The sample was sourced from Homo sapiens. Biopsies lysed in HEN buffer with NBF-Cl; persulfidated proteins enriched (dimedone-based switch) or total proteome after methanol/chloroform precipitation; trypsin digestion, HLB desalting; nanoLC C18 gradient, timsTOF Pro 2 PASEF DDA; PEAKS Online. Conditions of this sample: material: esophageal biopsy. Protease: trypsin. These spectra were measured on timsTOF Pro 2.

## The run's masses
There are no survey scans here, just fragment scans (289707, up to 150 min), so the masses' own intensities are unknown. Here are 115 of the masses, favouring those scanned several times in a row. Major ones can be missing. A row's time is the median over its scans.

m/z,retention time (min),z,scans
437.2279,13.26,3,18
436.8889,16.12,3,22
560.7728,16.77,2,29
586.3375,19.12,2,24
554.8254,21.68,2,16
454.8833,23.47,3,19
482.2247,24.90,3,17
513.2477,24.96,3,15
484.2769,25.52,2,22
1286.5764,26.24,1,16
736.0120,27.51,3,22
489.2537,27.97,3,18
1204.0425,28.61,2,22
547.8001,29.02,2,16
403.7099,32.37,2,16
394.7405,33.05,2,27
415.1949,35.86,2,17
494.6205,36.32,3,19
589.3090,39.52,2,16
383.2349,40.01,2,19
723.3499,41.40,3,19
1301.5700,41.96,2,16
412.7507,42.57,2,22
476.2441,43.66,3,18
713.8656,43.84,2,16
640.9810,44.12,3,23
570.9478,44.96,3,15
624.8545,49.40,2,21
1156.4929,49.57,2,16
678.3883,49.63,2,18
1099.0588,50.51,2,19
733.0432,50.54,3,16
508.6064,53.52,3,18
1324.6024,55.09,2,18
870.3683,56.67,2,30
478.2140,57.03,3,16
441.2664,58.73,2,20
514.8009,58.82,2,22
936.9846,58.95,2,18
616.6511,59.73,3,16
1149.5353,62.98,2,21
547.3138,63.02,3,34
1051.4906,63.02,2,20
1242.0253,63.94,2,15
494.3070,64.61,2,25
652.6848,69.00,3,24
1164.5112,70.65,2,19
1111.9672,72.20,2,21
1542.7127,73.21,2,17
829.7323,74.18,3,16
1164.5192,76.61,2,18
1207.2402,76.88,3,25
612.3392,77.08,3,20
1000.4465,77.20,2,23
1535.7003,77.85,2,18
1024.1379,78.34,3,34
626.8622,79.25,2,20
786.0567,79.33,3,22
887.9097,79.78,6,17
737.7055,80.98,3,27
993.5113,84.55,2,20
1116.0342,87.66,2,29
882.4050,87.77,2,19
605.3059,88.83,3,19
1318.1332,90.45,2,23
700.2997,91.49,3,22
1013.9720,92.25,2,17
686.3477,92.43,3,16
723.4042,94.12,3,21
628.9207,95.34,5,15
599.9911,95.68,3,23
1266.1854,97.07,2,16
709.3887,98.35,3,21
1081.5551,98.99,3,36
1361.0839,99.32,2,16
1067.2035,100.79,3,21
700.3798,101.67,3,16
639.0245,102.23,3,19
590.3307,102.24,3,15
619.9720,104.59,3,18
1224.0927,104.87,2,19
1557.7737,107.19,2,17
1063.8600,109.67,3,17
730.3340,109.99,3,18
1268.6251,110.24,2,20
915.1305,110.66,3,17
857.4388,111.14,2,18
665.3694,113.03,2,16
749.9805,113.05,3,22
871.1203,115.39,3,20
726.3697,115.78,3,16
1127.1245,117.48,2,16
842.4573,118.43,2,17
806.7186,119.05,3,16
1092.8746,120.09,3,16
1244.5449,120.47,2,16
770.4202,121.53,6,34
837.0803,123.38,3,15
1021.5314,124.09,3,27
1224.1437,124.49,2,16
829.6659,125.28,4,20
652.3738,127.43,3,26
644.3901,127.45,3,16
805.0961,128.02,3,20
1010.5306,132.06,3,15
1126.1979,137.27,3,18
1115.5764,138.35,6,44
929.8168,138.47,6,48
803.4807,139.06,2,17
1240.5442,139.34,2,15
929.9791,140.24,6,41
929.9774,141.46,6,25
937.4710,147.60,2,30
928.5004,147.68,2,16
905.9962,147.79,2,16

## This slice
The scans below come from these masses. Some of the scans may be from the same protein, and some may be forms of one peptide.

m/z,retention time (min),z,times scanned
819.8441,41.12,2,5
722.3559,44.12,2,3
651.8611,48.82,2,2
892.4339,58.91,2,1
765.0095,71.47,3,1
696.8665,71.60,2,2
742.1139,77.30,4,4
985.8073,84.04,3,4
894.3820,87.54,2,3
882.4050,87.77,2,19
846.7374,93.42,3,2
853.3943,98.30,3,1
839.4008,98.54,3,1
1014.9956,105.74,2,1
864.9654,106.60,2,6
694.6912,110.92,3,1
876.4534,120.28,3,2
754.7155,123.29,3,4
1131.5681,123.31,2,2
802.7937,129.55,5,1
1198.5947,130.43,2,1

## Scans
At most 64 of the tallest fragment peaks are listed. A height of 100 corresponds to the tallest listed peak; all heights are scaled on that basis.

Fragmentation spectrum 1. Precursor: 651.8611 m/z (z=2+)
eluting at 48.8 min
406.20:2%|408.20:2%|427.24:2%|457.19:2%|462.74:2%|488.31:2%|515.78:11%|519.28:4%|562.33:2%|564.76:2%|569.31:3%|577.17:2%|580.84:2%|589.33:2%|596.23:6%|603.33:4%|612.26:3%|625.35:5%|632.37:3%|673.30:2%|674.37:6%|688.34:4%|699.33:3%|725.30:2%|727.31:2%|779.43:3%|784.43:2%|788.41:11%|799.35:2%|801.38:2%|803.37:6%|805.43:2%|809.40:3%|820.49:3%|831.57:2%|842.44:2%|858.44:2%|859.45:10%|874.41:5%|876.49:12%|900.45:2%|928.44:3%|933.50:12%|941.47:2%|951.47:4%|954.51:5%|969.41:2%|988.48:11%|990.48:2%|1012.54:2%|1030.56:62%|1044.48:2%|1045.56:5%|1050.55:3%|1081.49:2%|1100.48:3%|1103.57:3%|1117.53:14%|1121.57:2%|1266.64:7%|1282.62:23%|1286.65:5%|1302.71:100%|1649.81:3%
Ions assigned: 406.20 y4 | 519.28 y5 +L | 632.37 y6 +L | 779.43 y7 +F | 876.49 y8 +P | 933.50 y9 +G | 1030.56 y10 +P | 515.78 y10^2+ | 784.43 b8 | 859.45 y8-NH3 | 1012.54 y10-H2O | 1302.71 precursor
Rank 1: SGKPGPFLLSGSR, probability 0.99

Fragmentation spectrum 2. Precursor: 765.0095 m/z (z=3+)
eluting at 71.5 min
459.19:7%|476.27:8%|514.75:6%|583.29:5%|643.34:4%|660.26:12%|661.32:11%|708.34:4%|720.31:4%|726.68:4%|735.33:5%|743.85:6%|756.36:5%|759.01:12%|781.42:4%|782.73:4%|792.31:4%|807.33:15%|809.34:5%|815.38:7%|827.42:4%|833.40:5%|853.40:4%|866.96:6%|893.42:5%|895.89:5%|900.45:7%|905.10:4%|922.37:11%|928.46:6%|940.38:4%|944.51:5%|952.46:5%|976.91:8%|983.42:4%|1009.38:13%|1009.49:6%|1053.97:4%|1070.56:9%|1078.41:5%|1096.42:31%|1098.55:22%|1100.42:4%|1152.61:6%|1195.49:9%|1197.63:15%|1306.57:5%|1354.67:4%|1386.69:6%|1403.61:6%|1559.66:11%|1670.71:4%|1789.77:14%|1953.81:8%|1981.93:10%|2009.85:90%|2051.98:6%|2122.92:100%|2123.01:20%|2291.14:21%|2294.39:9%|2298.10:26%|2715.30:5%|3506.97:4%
Ions assigned: 459.19 y4 | 660.26 y6 +NS | 807.33 y7 +F | 922.37 y8 +D | 1009.38 y9 +S | 1096.42 y10 +S | 1195.49 y11 +V | 1559.66 y14 +HQV | 1789.77 y16 +TE | 976.91 y17^2+ +Y | 2009.85 y18 +G | 2122.92 y19 +L | 1098.55 b10 | 1197.63 b11 +V | 743.85 b14^2+ +SSD | 1078.41 y10-H2O | 1670.71 y15-H2O | 1354.67 b13-NH3 | 1070.56 a10 | 759.01 precursor-H2O^3+
Rank 1: GILGYTEHQVVSSDFNSDTHS, probability 0.99

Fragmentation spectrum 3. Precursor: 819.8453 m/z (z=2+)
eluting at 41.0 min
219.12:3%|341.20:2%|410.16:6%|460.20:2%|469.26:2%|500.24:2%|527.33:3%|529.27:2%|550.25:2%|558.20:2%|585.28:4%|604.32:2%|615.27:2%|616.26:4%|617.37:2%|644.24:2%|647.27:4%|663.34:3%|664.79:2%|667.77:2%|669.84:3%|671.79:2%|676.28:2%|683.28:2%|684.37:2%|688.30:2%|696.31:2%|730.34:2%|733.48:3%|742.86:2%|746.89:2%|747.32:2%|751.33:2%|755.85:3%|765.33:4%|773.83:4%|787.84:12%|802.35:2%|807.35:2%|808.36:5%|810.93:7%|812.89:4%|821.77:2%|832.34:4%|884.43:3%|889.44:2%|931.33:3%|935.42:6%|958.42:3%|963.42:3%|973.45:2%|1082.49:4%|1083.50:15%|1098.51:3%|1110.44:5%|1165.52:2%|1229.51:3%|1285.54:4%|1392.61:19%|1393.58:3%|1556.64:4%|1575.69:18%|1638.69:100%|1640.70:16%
Ions assigned: 341.20 y3 +HGK | 529.27 y5 +ST | 935.42 y8 +QYD | 1082.49 y9 +F | 1229.51 y10 +M(ox) | 615.27 y10^2+ | 1392.61 y11 +Y | 832.34 b6 | 1110.44 b8 +YD | 219.12 a2
Rank 1: M(ox)VYM(ox)FQYDSTHGK, probability 0.90

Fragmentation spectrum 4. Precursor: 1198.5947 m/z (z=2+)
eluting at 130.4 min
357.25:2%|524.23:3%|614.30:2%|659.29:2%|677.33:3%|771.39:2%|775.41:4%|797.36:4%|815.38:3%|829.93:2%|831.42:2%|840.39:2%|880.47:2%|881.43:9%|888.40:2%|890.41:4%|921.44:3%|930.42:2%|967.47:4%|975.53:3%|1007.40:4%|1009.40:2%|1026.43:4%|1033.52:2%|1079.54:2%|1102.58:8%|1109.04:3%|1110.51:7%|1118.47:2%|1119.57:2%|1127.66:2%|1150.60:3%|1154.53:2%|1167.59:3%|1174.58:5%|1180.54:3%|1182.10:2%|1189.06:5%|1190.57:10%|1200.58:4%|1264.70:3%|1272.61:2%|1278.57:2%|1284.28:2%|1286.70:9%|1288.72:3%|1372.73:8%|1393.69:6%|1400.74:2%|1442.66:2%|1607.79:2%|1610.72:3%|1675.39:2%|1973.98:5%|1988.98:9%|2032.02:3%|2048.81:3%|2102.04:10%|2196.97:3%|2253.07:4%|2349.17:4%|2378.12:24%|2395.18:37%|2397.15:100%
Ions assigned: 524.23 y4 | 881.43 y7 +PFI | 1110.51 y9 +ND | 1393.69 y12 +VAI | 775.41 b8 | 890.41 b9 +D | 1102.58 b11 +IV | 1286.70 b13 +AI | 1400.74 b14 +N | 880.47 b17^2+ +DPF
Rank 1: AAFNSGKVDIVAINDPFIDLNY, probability 0.85; or none of these, probability 0.15

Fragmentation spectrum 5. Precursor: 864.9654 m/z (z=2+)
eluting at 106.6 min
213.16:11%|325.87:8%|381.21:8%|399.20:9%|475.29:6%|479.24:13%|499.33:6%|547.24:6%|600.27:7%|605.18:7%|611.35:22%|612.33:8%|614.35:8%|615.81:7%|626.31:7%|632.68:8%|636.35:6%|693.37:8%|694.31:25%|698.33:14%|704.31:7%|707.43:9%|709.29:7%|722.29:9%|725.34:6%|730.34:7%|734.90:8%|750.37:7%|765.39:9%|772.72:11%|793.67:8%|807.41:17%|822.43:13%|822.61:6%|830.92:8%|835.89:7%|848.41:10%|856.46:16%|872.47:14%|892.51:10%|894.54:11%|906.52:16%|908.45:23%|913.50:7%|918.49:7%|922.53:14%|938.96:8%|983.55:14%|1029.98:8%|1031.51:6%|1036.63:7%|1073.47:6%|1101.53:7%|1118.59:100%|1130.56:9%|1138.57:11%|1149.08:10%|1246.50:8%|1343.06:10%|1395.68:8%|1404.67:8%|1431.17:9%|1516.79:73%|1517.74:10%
Ions assigned: 547.24 y4 | 694.31 y5 +F | 807.41 y6 +I | 908.45 y7 +T | 1118.59 y9 +PI | 1516.79 y13 | 213.16 b2 +LV | 611.35 b6 | 922.53 b9 +PIT | 750.37 y13-NH3^2+ | 894.54 a9 | 856.46 precursor-NH3^2+
Rank 1: LVINGNPITIFQERD, probability 0.85; or none of these, probability 0.15

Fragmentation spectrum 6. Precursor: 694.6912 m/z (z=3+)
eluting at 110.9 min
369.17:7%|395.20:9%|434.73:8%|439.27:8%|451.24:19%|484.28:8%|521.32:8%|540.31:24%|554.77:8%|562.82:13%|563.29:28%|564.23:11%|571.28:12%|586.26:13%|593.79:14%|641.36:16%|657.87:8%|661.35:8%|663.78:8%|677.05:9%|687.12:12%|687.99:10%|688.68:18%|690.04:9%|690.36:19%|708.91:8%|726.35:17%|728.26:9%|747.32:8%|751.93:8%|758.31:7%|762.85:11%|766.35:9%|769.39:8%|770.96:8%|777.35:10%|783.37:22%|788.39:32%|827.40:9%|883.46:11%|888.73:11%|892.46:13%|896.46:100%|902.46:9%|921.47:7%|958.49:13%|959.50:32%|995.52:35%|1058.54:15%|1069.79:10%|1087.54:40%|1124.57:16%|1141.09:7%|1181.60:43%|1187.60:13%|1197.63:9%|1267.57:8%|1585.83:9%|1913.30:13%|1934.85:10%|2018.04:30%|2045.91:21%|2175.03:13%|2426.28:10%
Ions assigned: 439.27 y4 | 540.31 y5 +T | 641.36 y6 +T | 788.39 y7 +M(ox) | 451.24 y8^2+ +L | 958.49 y9 +G | 1087.54 y10 +E | 726.35 b6 | 783.37 b7 +G | 896.46 b8 +I | 995.52 b9 +V | 1124.57 b10 +E | 1181.60 b11 +G | 883.46 y8-H2O | 766.35 b7-NH3 | 688.68 precursor-H2O^3+
Rank 1: VIHDNFGIVEGLM(ox)TTVHAI, probability 0.99

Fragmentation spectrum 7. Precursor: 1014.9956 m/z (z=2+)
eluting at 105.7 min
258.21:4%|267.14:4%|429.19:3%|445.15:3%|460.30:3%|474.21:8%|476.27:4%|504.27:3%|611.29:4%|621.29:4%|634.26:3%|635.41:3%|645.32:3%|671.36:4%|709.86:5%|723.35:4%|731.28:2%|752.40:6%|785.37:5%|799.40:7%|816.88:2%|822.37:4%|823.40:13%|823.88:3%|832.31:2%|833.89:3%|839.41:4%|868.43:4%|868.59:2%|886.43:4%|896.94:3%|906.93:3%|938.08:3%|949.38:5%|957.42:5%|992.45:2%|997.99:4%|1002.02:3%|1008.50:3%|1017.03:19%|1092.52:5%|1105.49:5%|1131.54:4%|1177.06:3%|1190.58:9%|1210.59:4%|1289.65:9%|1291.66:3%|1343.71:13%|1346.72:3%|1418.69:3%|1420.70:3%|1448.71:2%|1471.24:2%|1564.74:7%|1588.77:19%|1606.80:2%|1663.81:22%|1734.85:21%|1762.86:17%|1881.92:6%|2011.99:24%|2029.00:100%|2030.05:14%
Ions assigned: 611.29 y6 | 839.41 y8 +VE | 799.40 b8 | 1190.58 b11 +EYV | 1289.65 b12 +V | 645.32 b12^2+ | 1418.69 b13 +E | 709.86 b13^2+ | 1606.80 b15 +ST | 1663.81 b16 +G | 1762.86 b17 +V | 1588.77 b15-H2O | 823.40 b16-H2O^2+ | 823.88 b16-NH3^2+ | 2029.00 precursor
Rank 1: IKWGDAGAEYVVESTGVFT, probability 0.80; or none of these, probability 0.20

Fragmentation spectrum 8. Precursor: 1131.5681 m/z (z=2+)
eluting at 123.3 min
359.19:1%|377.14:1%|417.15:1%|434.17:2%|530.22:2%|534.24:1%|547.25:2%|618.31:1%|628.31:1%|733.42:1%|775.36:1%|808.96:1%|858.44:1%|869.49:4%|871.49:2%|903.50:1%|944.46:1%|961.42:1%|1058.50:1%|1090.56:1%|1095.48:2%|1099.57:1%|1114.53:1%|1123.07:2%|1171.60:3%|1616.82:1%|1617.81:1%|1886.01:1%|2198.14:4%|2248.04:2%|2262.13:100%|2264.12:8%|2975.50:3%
Ions assigned: 869.49 y8 | 1616.82 y15 | 858.44 y16^2+ +V | 1886.01 y18 +GI | 377.14 b3 +DNF | 434.17 b4 +G | 547.25 b5 +I | 775.36 b7 +VE | 1058.50 b20^2+ | 359.19 y3-NH3 | 417.15 b4-NH3 | 530.22 b5-NH3 | 628.31 b6-H2O | 1099.57 precursor-CH4SO^2+ | 1123.07 precursor-NH3^2+ | 2262.13 precursor | 1617.81 y15 iso1
Rank 1: DNFGIVEGLM(ox)TTVHAITATQK, probability 0.90

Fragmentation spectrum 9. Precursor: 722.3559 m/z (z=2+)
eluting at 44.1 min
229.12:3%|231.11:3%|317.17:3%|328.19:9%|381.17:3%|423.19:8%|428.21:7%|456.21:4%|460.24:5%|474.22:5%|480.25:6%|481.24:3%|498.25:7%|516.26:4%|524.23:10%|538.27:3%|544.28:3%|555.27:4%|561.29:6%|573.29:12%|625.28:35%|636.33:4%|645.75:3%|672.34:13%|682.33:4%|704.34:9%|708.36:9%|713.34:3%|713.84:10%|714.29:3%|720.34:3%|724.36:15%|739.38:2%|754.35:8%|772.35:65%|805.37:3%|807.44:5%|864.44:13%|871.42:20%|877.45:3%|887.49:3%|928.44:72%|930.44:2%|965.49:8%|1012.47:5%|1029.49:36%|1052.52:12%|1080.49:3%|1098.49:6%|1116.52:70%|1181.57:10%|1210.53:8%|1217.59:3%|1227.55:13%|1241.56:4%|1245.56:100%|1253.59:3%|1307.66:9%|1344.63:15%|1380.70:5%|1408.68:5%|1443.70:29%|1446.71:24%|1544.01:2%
Ions assigned: 423.19 y3 +M(ox)EK | 524.23 y4 +T | 625.28 y5 +T | 772.35 y6 +F | 871.42 y7 +V | 928.44 y8 +G | 1029.49 y9 +T | 1116.52 y10 +S | 1245.56 y11 +E | 1344.63 y12 +V | 328.19 b3 +VVE | 516.26 b5 +ST | 573.29 b6 +G | 460.24 y4-CH4SO | 864.44 y8-CH4SO | 456.21 y8-NH3^2+ | 965.49 y9-CH4SO | 1012.47 y9-NH3 | 1052.52 y10-CH4SO | 1181.57 y11-CH4SO | 1227.55 y11-H2O | 498.25 b5-H2O | 555.27 b6-H2O | 713.34 precursor-H2O^2+ | 713.84 precursor-NH3^2+ | 1443.70 precursor
Rank 1: VVESTGVFTTM(ox)EK, probability 0.99

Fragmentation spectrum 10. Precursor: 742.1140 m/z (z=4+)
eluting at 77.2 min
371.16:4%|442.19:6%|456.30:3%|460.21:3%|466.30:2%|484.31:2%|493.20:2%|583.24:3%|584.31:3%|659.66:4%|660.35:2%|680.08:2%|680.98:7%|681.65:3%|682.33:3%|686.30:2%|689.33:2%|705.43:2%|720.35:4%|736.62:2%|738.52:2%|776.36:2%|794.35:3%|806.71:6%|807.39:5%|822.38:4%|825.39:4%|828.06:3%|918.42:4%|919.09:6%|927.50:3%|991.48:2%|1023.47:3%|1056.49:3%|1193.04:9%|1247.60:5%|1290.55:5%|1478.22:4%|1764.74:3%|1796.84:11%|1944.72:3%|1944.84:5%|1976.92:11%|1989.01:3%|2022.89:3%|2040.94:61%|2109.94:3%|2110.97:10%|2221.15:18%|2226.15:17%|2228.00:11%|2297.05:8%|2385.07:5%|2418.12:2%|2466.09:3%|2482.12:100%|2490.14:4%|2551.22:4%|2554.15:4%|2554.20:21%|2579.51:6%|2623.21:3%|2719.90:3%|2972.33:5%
Ions assigned: 1247.60 y10 | 825.39 y14^2+ | 1796.84 y15 +F | 2040.94 y17 +PM(ox) | 680.98 y17^3+ | 1056.49 y18^2+ +A | 2385.07 y21 +SAD | 1193.04 y21^2+ | 2482.12 y22 +P | 828.06 y22^3+ | 918.42 y25^3+ +ISA | 484.31 b5 | 2022.89 y17-H2O | 2418.12 y22-CH4SO | 2623.21 y24-NH3 | 466.30 b5-H2O | 442.19 int. PSADA
Rank 1: VIISAPSADAPM(ox)FVM(ox)GVNHEKYDNSLK, probability 0.90

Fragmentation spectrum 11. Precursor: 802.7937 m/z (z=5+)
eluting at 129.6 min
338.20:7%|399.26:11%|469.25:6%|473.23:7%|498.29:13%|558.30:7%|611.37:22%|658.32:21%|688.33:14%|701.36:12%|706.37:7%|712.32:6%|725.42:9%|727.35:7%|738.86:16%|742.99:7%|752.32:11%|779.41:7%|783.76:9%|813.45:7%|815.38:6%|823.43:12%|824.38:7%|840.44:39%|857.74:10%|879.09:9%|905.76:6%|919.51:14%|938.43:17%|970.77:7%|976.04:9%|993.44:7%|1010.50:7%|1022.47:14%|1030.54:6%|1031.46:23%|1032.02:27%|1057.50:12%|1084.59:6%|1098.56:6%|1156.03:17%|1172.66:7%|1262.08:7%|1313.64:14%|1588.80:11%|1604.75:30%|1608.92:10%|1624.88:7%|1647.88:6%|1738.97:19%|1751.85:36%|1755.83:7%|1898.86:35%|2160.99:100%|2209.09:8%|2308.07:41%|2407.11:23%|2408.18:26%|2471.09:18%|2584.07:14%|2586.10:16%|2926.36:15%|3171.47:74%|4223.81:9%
Ions assigned: 1313.64 y12 | 738.86 y13^2+ +Y | 1604.75 y14 +Q | 1751.85 y15 +F | 1898.86 y16 +M(ox) | 1031.46 y17^2+ +Y | 2160.99 y18 +V | 2308.07 y19 +M(ox) | 2471.09 y20 +Y | 824.38 y20^3+ | 938.43 y23^3+ +DLN | 2926.36 y24 +I | 1057.50 y26^3+ +PF | 498.29 b5 | 611.37 b6 +I | 725.42 b7 +N | 840.44 b8 +D | 1022.47 y17-H2O^2+ | 2407.11 y20-CH4SO | 823.43 b8-NH3 | 473.23 int. DPFI
Rank 1: VDIVAINDPFIDLNYM(ox)VYM(ox)FQYDSTHGKFHGTVK, probability 0.90

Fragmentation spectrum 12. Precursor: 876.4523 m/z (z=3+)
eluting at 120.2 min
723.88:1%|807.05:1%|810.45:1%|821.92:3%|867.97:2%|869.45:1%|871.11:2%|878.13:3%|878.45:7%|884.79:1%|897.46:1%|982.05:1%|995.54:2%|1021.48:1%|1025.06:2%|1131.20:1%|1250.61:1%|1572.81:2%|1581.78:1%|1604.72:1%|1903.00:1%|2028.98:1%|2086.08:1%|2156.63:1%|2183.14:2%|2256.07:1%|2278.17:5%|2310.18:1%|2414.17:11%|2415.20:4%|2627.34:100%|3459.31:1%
Ions assigned: 723.88 y13^2+ | 2278.17 y21 | 2415.20 y22 +H | 995.54 b9 | 878.45 b8-H2O | 2627.34 precursor
Rank 1: VIHDNFGIVEGLM(diox)TTVHAITATQK, probability 0.30; or none of these, probability 0.70

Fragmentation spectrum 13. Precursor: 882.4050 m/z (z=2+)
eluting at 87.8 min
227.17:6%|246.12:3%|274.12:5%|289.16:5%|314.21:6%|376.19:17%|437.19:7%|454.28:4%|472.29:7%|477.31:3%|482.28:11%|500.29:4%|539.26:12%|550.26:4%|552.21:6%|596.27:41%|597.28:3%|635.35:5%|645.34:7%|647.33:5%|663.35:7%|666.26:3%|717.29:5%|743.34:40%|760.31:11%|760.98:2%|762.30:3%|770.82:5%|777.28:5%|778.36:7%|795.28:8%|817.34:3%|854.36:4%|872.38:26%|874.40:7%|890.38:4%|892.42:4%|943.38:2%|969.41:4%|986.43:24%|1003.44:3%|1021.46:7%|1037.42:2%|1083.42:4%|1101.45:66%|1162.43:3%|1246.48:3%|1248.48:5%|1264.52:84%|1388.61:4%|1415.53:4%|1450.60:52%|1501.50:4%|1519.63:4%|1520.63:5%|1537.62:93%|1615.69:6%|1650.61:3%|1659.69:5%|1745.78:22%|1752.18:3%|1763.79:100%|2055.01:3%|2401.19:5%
Ions assigned: 289.16 y2 +NR | 376.19 y3 +S | 539.26 y4 +Y | 596.27 y5 +G | 743.34 y6 +F | 872.38 y7 +E | 986.43 y8 +N | 1101.45 y9 +D | 1264.52 y10 +Y | 1450.60 y11 +W | 1537.62 y12 +S | 227.17 b2 +LI | 314.21 b3 +S | 500.29 b4 +W | 663.35 b5 +Y | 778.36 b6 +D | 892.42 b7 +N | 1021.46 b8 +E | 1388.61 b11 +FGY | 969.41 y8-NH3 | 717.29 y11-NH3^2+ | 1519.63 y12-H2O | 760.31 y12-H2O^2+ | 817.34 y13-NH3^2+ | 482.28 b4-H2O | 645.34 b5-H2O | 874.40 b7-H2O | 1003.44 b8-H2O | 472.29 a4 | 635.35 a5 | 1763.79 precursor | 550.26 int. ISWY | 552.21 int. SWYD | 1520.63 y12-H2O iso1
Rank 1: LISWYDNEFGYSNR, probability 0.99

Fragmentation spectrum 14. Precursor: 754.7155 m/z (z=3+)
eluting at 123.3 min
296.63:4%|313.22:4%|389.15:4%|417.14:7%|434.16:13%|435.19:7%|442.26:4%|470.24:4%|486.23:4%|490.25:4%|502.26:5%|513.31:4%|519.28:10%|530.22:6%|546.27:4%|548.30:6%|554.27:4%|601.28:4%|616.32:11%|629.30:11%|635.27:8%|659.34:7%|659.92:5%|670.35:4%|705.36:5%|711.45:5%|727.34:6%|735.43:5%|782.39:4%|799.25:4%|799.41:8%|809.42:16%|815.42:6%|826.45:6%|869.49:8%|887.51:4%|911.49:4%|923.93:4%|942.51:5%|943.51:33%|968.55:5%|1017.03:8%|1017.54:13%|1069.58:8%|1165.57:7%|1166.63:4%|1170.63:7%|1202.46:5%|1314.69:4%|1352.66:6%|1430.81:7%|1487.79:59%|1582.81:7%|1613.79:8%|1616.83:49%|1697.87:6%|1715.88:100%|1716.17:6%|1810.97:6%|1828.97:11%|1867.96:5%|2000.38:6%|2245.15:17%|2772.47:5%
Same neutral mass as scan 8, at another charge and at about the same time. Recurring here: scan 8's b4, y8 and y15.
Ions assigned: 548.30 y5 | 869.49 y8 +HAI | 968.55 y9 +V | 1069.58 y10 +T | 1170.63 y11 +T | 659.34 y12^2+ +M(ox) | 1487.79 y14 +GL | 1616.83 y15 +E | 1715.88 y16 +V | 1828.97 y17 +I | 943.51 y18^2+ +G | 1017.03 y19^2+ +F | 434.16 b4 | 1697.87 y16-H2O | 1810.97 y17-H2O | 1867.96 y18-H2O | 417.14 b4-NH3 | 530.22 b5-NH3 | 629.30 b6-NH3
Rank 1: DNFGIVEGLM(ox)TTVHAITATQK, probability 0.98

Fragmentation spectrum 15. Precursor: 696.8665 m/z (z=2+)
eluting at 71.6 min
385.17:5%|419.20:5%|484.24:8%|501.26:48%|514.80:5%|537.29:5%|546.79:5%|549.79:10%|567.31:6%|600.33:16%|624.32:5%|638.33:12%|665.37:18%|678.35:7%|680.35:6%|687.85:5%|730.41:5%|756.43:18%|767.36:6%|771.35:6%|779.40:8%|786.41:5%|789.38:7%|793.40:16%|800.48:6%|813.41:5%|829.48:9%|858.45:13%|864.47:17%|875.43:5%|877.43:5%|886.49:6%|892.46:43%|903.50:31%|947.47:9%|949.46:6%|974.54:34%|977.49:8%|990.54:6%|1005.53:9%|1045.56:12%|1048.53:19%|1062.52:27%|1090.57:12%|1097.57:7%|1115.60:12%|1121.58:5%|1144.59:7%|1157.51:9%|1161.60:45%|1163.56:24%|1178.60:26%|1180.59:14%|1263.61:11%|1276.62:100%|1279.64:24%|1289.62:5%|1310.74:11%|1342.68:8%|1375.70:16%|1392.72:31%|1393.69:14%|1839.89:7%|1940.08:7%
Ions assigned: 501.26 y5 | 600.33 y6 +V | 756.43 y7 +R | 903.50 y8 +F | 974.54 y9 +A | 1121.58 y10 +M(ox) | 1178.60 y11 +G | 1279.64 y12 +T | 419.20 b4 | 793.40 b7 +AFR | 892.46 b8 +V | 1090.57 b10 +PT | 1161.60 b11 +A | 638.33 b12^2+ +N | 484.24 y5-NH3 | 886.49 y8-NH3 | 875.43 b8-NH3 | 1144.59 b11-NH3 | 864.47 a8 | 687.85 precursor-H2O^2+ | 1392.72 precursor
Rank 1: LTGM(ox)AFRVPTANV, probability 0.99

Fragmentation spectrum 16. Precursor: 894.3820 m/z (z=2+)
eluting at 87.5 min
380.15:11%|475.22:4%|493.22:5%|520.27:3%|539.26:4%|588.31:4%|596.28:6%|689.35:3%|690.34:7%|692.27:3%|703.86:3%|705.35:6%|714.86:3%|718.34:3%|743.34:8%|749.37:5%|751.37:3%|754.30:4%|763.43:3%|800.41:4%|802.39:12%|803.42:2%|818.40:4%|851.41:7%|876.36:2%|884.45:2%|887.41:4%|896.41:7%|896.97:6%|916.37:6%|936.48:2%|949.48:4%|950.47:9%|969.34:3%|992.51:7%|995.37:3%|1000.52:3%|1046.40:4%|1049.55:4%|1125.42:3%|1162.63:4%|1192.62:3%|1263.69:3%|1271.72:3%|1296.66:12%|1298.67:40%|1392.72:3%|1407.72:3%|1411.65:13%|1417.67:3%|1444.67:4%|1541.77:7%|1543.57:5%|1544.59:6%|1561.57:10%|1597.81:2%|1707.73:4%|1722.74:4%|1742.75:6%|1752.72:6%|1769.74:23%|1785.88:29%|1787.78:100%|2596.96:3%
Ions assigned: 539.26 y4 | 596.28 y5 +G | 743.34 y6 +F | 1125.42 y9 +D(al)NE | 1561.57 y12 +SWY | 916.37 b7 | 1543.57 y12-H2O | 1544.59 y12-NH3
Rank 1: LISWYDNEFGYSNR with an aluminium ion in place of three protons (+23.958 Da); the site is not settled, probability 0.40; or none of these, probability 0.60

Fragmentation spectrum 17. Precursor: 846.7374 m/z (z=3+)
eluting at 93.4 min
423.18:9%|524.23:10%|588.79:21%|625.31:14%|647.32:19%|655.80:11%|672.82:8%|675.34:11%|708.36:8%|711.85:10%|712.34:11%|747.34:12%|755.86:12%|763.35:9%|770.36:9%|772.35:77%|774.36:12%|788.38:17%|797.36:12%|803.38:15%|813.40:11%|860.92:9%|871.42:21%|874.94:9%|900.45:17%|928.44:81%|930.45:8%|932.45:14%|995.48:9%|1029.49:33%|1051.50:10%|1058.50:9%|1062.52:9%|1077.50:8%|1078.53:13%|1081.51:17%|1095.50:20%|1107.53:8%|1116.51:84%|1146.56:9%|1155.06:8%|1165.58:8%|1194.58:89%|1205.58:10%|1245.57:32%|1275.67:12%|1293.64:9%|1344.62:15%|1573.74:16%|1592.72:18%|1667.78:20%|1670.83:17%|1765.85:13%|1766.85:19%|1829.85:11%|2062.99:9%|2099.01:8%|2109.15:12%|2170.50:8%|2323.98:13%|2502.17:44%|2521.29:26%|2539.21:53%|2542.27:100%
Relative to scan 9, this peptide measures about 1094.49 Da heavier. Recurring here: scan 9's y4, y6, y7, y8, y9, y10, y11 and y12. Shifted by that mass: that scan's b6 to 1667.78 (b16 here).
Ions assigned: 524.23 y4 | 772.35 y6 +FT | 871.42 y7 +V | 928.44 y8 +G | 1029.49 y9 +T | 1116.51 y10 +S | 1245.57 y11 +E | 1344.62 y12 +V | 672.82 y12^2+ | 675.34 b6 | 932.45 b9 +GAE | 1095.50 b10 +Y | 1194.58 b11 +V | 1293.64 b12 +V | 647.32 b12^2+ | 711.85 b13^2+ +E | 1667.78 b16 +STG | 1766.85 b17 +V | 1058.50 b20^2+ +FTT | 708.36 y6-CH4SO | 1077.50 b10-H2O | 588.79 b11-H2O^2+ | 797.36 b15-NH3^2+ | 874.94 b17-H2O^2+ | 2099.01 b20-NH3
Rank 1: IKW(kyn)GDAGAEYVVESTGVFTTM(ox)EK, probability 0.80; or none of these, probability 0.20

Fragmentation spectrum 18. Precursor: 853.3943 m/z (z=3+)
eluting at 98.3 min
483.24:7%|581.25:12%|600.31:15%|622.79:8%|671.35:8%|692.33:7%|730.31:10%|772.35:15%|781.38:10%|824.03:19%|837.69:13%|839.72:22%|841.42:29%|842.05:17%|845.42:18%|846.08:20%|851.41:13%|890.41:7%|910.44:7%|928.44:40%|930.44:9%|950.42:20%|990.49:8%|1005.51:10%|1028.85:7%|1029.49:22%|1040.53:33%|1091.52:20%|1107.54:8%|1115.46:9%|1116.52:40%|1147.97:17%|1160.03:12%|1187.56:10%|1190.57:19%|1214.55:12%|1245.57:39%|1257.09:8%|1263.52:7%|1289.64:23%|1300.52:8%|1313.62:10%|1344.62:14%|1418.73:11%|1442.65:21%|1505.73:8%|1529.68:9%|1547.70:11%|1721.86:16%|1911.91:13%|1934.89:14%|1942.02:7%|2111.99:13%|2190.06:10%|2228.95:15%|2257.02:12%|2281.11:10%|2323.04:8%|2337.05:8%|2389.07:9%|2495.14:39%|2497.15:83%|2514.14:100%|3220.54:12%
Ions assigned: 772.35 y6 | 928.44 y8 +GV | 1029.49 y9 +T | 1116.52 y10 +S | 1245.57 y11 +E | 1344.62 y12 +V | 600.31 b5 | 671.35 b6 +A | 1115.46 b10 | 1214.55 b11 +V | 1313.62 b12 +V | 1442.65 b13 +E | 1529.68 b14 +S | 910.44 y8-H2O
Rank 1: IKWGDAGAEYVVESTGVFTTM(ox)EK plus an aluminium ion in place of three protons (+23.958 Da), site not determined, probability 0.40; or none of these, probability 0.60

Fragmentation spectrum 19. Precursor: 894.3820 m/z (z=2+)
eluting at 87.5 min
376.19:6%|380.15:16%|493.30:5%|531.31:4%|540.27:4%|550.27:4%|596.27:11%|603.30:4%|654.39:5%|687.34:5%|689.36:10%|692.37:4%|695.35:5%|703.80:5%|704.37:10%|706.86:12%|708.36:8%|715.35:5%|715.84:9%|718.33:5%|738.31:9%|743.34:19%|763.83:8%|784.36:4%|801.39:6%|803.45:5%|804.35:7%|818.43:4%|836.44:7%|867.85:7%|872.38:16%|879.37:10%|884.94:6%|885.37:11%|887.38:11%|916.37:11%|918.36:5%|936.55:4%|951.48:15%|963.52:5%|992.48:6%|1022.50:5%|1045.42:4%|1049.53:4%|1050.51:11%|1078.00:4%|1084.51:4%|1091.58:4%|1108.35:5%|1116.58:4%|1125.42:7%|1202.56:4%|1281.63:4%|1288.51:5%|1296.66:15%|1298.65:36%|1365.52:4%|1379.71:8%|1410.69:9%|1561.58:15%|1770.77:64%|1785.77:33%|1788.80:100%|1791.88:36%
Ions assigned: 376.19 y3 +SNR | 596.27 y5 +GY | 743.34 y6 +F | 872.38 y7 +E | 1125.42 y9 +D(al)N | 1561.58 y12 +SWY | 916.37 b7 | 1045.42 b8 +E | 885.37 precursor-H2O^2+
Rank 1: LISWYDNEFGYSNR and an aluminium ion in place of three protons (+23.958 Da), position not fixed by the fragments, probability 0.40; or none of these, probability 0.60

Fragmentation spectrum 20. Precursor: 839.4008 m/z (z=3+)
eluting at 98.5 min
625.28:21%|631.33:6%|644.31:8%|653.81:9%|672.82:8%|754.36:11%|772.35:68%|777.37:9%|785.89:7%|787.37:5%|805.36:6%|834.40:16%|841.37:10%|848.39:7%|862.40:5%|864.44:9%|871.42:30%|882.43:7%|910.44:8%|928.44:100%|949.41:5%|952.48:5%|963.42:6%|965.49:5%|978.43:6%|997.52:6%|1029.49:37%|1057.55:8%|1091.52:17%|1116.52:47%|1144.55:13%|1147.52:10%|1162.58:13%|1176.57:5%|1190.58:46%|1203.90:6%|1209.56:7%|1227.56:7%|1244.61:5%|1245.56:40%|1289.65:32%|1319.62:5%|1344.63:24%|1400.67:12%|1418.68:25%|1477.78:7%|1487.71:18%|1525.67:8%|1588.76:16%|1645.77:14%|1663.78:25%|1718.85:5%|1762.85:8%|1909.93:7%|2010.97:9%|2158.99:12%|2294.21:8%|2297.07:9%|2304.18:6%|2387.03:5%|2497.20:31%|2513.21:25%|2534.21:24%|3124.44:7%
Ions assigned: 625.28 y5 | 772.35 y6 +F | 871.42 y7 +V | 928.44 y8 +G | 1029.49 y9 +T | 1116.52 y10 +S | 1245.56 y11 +E | 1344.63 y12 +V | 672.82 y12^2+ | 910.44 b9 | 1400.67 b13 | 1487.71 b14 +S | 1588.76 b15 +T | 1645.77 b16 +G | 864.44 y8-CH4SO | 965.49 y9-CH4SO | 1227.56 y11-H2O
Rank 1: IKWGD(-h2o)AGAEYVVESTGVFTTM(ox)EK, probability 0.15; or IKWGDAGAE(-h2o)YVVESTGVFTTM(ox)EK, probability 0.10; or IKWGDAGAEYVVE(-h2o)STGVFTTM(ox)EK, probability 0.05; or none of these, probability 0.70
Same sequence; the site is what is uncertain.

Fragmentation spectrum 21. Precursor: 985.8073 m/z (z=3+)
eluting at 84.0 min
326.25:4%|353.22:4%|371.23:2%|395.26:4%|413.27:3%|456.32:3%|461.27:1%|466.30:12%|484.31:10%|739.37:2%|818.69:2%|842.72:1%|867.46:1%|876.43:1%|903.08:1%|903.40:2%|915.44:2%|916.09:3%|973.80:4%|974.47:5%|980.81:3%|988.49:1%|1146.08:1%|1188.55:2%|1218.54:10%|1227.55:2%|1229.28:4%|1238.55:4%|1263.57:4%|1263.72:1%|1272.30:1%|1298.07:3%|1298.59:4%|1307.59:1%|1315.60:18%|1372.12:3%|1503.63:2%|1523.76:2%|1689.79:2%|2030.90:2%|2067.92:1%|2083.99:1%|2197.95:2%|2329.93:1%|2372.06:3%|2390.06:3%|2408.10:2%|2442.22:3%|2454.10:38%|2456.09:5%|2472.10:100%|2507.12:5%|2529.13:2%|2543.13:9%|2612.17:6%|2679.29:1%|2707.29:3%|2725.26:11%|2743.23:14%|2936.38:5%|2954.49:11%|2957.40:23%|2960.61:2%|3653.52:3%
Ions assigned: 461.27 y4 | 739.37 y6 +YD | 867.46 y7 +K | 2030.90 y17 | 2472.10 y22 | 2543.13 y23 +A | 1315.60 y24^2+ +S | 2743.23 y25 +I | 1372.12 y25^2+ | 326.25 b3 +VII | 413.27 b4 +S | 484.31 b5 +A | 2083.99 y18-H2O | 2454.10 y22-H2O | 1227.55 y22-H2O^2+ | 1263.57 y23-NH3^2+ | 2612.17 y24-H2O | 2725.26 y25-H2O | 395.26 b4-H2O | 466.30 b5-H2O
Rank 1: VIISAPSADAPMFVMGVNHEKYDNSLK + a sodium ion in place of a proton (+21.982 Da) (site open), probability 0.40; or none of these, probability 0.60

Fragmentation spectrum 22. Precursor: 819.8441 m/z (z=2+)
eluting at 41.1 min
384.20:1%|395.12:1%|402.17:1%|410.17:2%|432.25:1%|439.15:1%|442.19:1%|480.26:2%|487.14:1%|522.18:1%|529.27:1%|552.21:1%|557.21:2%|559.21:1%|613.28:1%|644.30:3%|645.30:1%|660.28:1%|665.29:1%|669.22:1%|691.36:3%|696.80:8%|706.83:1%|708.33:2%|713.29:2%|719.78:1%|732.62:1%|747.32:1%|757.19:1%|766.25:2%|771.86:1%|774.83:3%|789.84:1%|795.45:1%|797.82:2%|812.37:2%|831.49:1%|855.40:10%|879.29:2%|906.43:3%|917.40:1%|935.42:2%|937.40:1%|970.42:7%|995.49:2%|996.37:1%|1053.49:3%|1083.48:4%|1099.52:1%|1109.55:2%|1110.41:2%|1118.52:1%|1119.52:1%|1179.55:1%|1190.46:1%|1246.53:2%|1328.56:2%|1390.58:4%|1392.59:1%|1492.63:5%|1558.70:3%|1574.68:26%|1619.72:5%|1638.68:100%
The same precursor as scan 3 and at about the same time. The peaks in common include that scan's y5, y8 and y11.
Ions assigned: 529.27 y5 | 644.30 y6 +D | 935.42 y8 +QY | 1392.59 y11 +YM(ox)F | 696.80 y11^2+ | 410.17 b3 +M(ox)VY | 557.21 b4 +M(ox) | 1110.41 b8 | 917.40 y8-H2O
Rank 1: M(ox)VYM(ox)FQYDSTHGK, probability 0.90
Apparently also in the isolation window: M(ox)TGSEFDFEEM(ox)KR, 2+, precursor 819.84. Ions: 522.18 b5 | 708.33 y5 | 855.40 y6 | 970.42 y7

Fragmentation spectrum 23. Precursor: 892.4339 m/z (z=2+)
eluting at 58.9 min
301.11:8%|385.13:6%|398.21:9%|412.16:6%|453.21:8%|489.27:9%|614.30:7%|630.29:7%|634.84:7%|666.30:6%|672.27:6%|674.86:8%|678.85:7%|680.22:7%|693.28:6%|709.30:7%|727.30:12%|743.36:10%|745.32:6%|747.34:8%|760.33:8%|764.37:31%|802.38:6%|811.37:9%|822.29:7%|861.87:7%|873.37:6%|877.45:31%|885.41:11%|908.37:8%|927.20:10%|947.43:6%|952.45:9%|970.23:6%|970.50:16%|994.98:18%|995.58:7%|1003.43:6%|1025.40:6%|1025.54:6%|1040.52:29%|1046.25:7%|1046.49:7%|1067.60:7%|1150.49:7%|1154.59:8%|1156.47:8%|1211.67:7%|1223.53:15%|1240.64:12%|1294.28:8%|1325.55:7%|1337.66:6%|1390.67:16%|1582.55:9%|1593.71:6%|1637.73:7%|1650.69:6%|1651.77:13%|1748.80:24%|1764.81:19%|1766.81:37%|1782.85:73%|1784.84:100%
Ions assigned: 489.27 y4 | 764.37 y6 +QM(ox) | 877.45 y7 +L | 1040.52 y8 +Y | 1240.64 y10 +SL | 301.11 b3 +DNA | 630.29 b6 +KNS | 743.36 b7 +L | 747.34 y6-NH3 | 1337.66 y11-NH3
Rank 1: DNAKNSLYLQM(ox)NSLR picked at isotope +1, probability 0.85; or DNAKN(deam)SLYLQM(ox)NSLR, probability 0.10
The 1 Da shift has two readings: isotope or deamidation.

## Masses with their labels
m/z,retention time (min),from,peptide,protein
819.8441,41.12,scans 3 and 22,M(ox)VYM(ox)FQYDSTHGK,GAPDH
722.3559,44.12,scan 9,VVESTGVFTTM(ox)EK,GAPDH
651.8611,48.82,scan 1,SGKPGPFLLSGSR,PAFAH1B1
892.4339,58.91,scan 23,DNAKNSLYLQM(ox)NSLR picked at isotope +1,IGHV3-7 (or a close relative)
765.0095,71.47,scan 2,GILGYTEHQVVSSDFNSDTHS,GAPDH
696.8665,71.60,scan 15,LTGM(ox)AFRVPTANV,GAPDH
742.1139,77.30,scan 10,VIISAPSADAPM(ox)FVM(ox)GVNHEKYDNSLK,GAPDH
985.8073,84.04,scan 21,"VIISAPSADAPMFVMGVNHEKYDNSLK and a sodium ion in place of a proton (+21.982 Da), position not fixed by the fragments (only a guess)","GAPDH, if the peptide is right"
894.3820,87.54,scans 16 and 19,LISWYDNEFGYSNR + an aluminium ion in place of three protons (+23.958 Da) (site open) (only a guess),"GAPDH, if the peptide is right"
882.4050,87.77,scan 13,LISWYDNEFGYSNR,GAPDH
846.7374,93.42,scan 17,IKW(kyn)GDAGAEYVVESTGVFTTM(ox)EK (uncertain),"GAPDH, if the peptide is right"
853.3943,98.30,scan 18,IKWGDAGAEYVVESTGVFTTM(ox)EK + an aluminium ion in place of three protons (+23.958 Da) (site open) (only a guess),"GAPDH, if the peptide is right"
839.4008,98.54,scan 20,IKWGD(-h2o)AGAEYVVESTGVFTTM(ox)EK (only a guess),"GAPDH, if the peptide is right"
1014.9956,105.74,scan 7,IKWGDAGAEYVVESTGVFT (uncertain),"GAPDH, if the peptide is right"
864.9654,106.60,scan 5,LVINGNPITIFQERD,GAPDH
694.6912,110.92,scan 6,VIHDNFGIVEGLM(ox)TTVHAI,GAPDH
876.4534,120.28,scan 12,VIHDNFGIVEGLM(diox)TTVHAITATQK (only a guess),"GAPDH, if the peptide is right"
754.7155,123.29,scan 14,DNFGIVEGLM(ox)TTVHAITATQK,GAPDH
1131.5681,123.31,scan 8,DNFGIVEGLM(ox)TTVHAITATQK,GAPDH
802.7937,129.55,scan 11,VDIVAINDPFIDLNYM(ox)VYM(ox)FQYDSTHGKFHGTVK,GAPDH
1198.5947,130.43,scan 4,AAFNSGKVDIVAINDPFIDLNY,GAPDH

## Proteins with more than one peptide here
- Scans 2, 3, 4, 5, 6, 8, 9, 10, 11, 13, 14, 15 and 22: 11 peptides of Glyceraldehyde-3-phosphate dehydrogenase (GAPDH, P04406). These scans cover residues 21-61, 67-81, 95-107, 119-145, 163-186, 228-240, 272-292 and 310-323 of its 335 residues. Scans 7, 12, 16, 17, 18, 19, 20 and 21 may belong here too.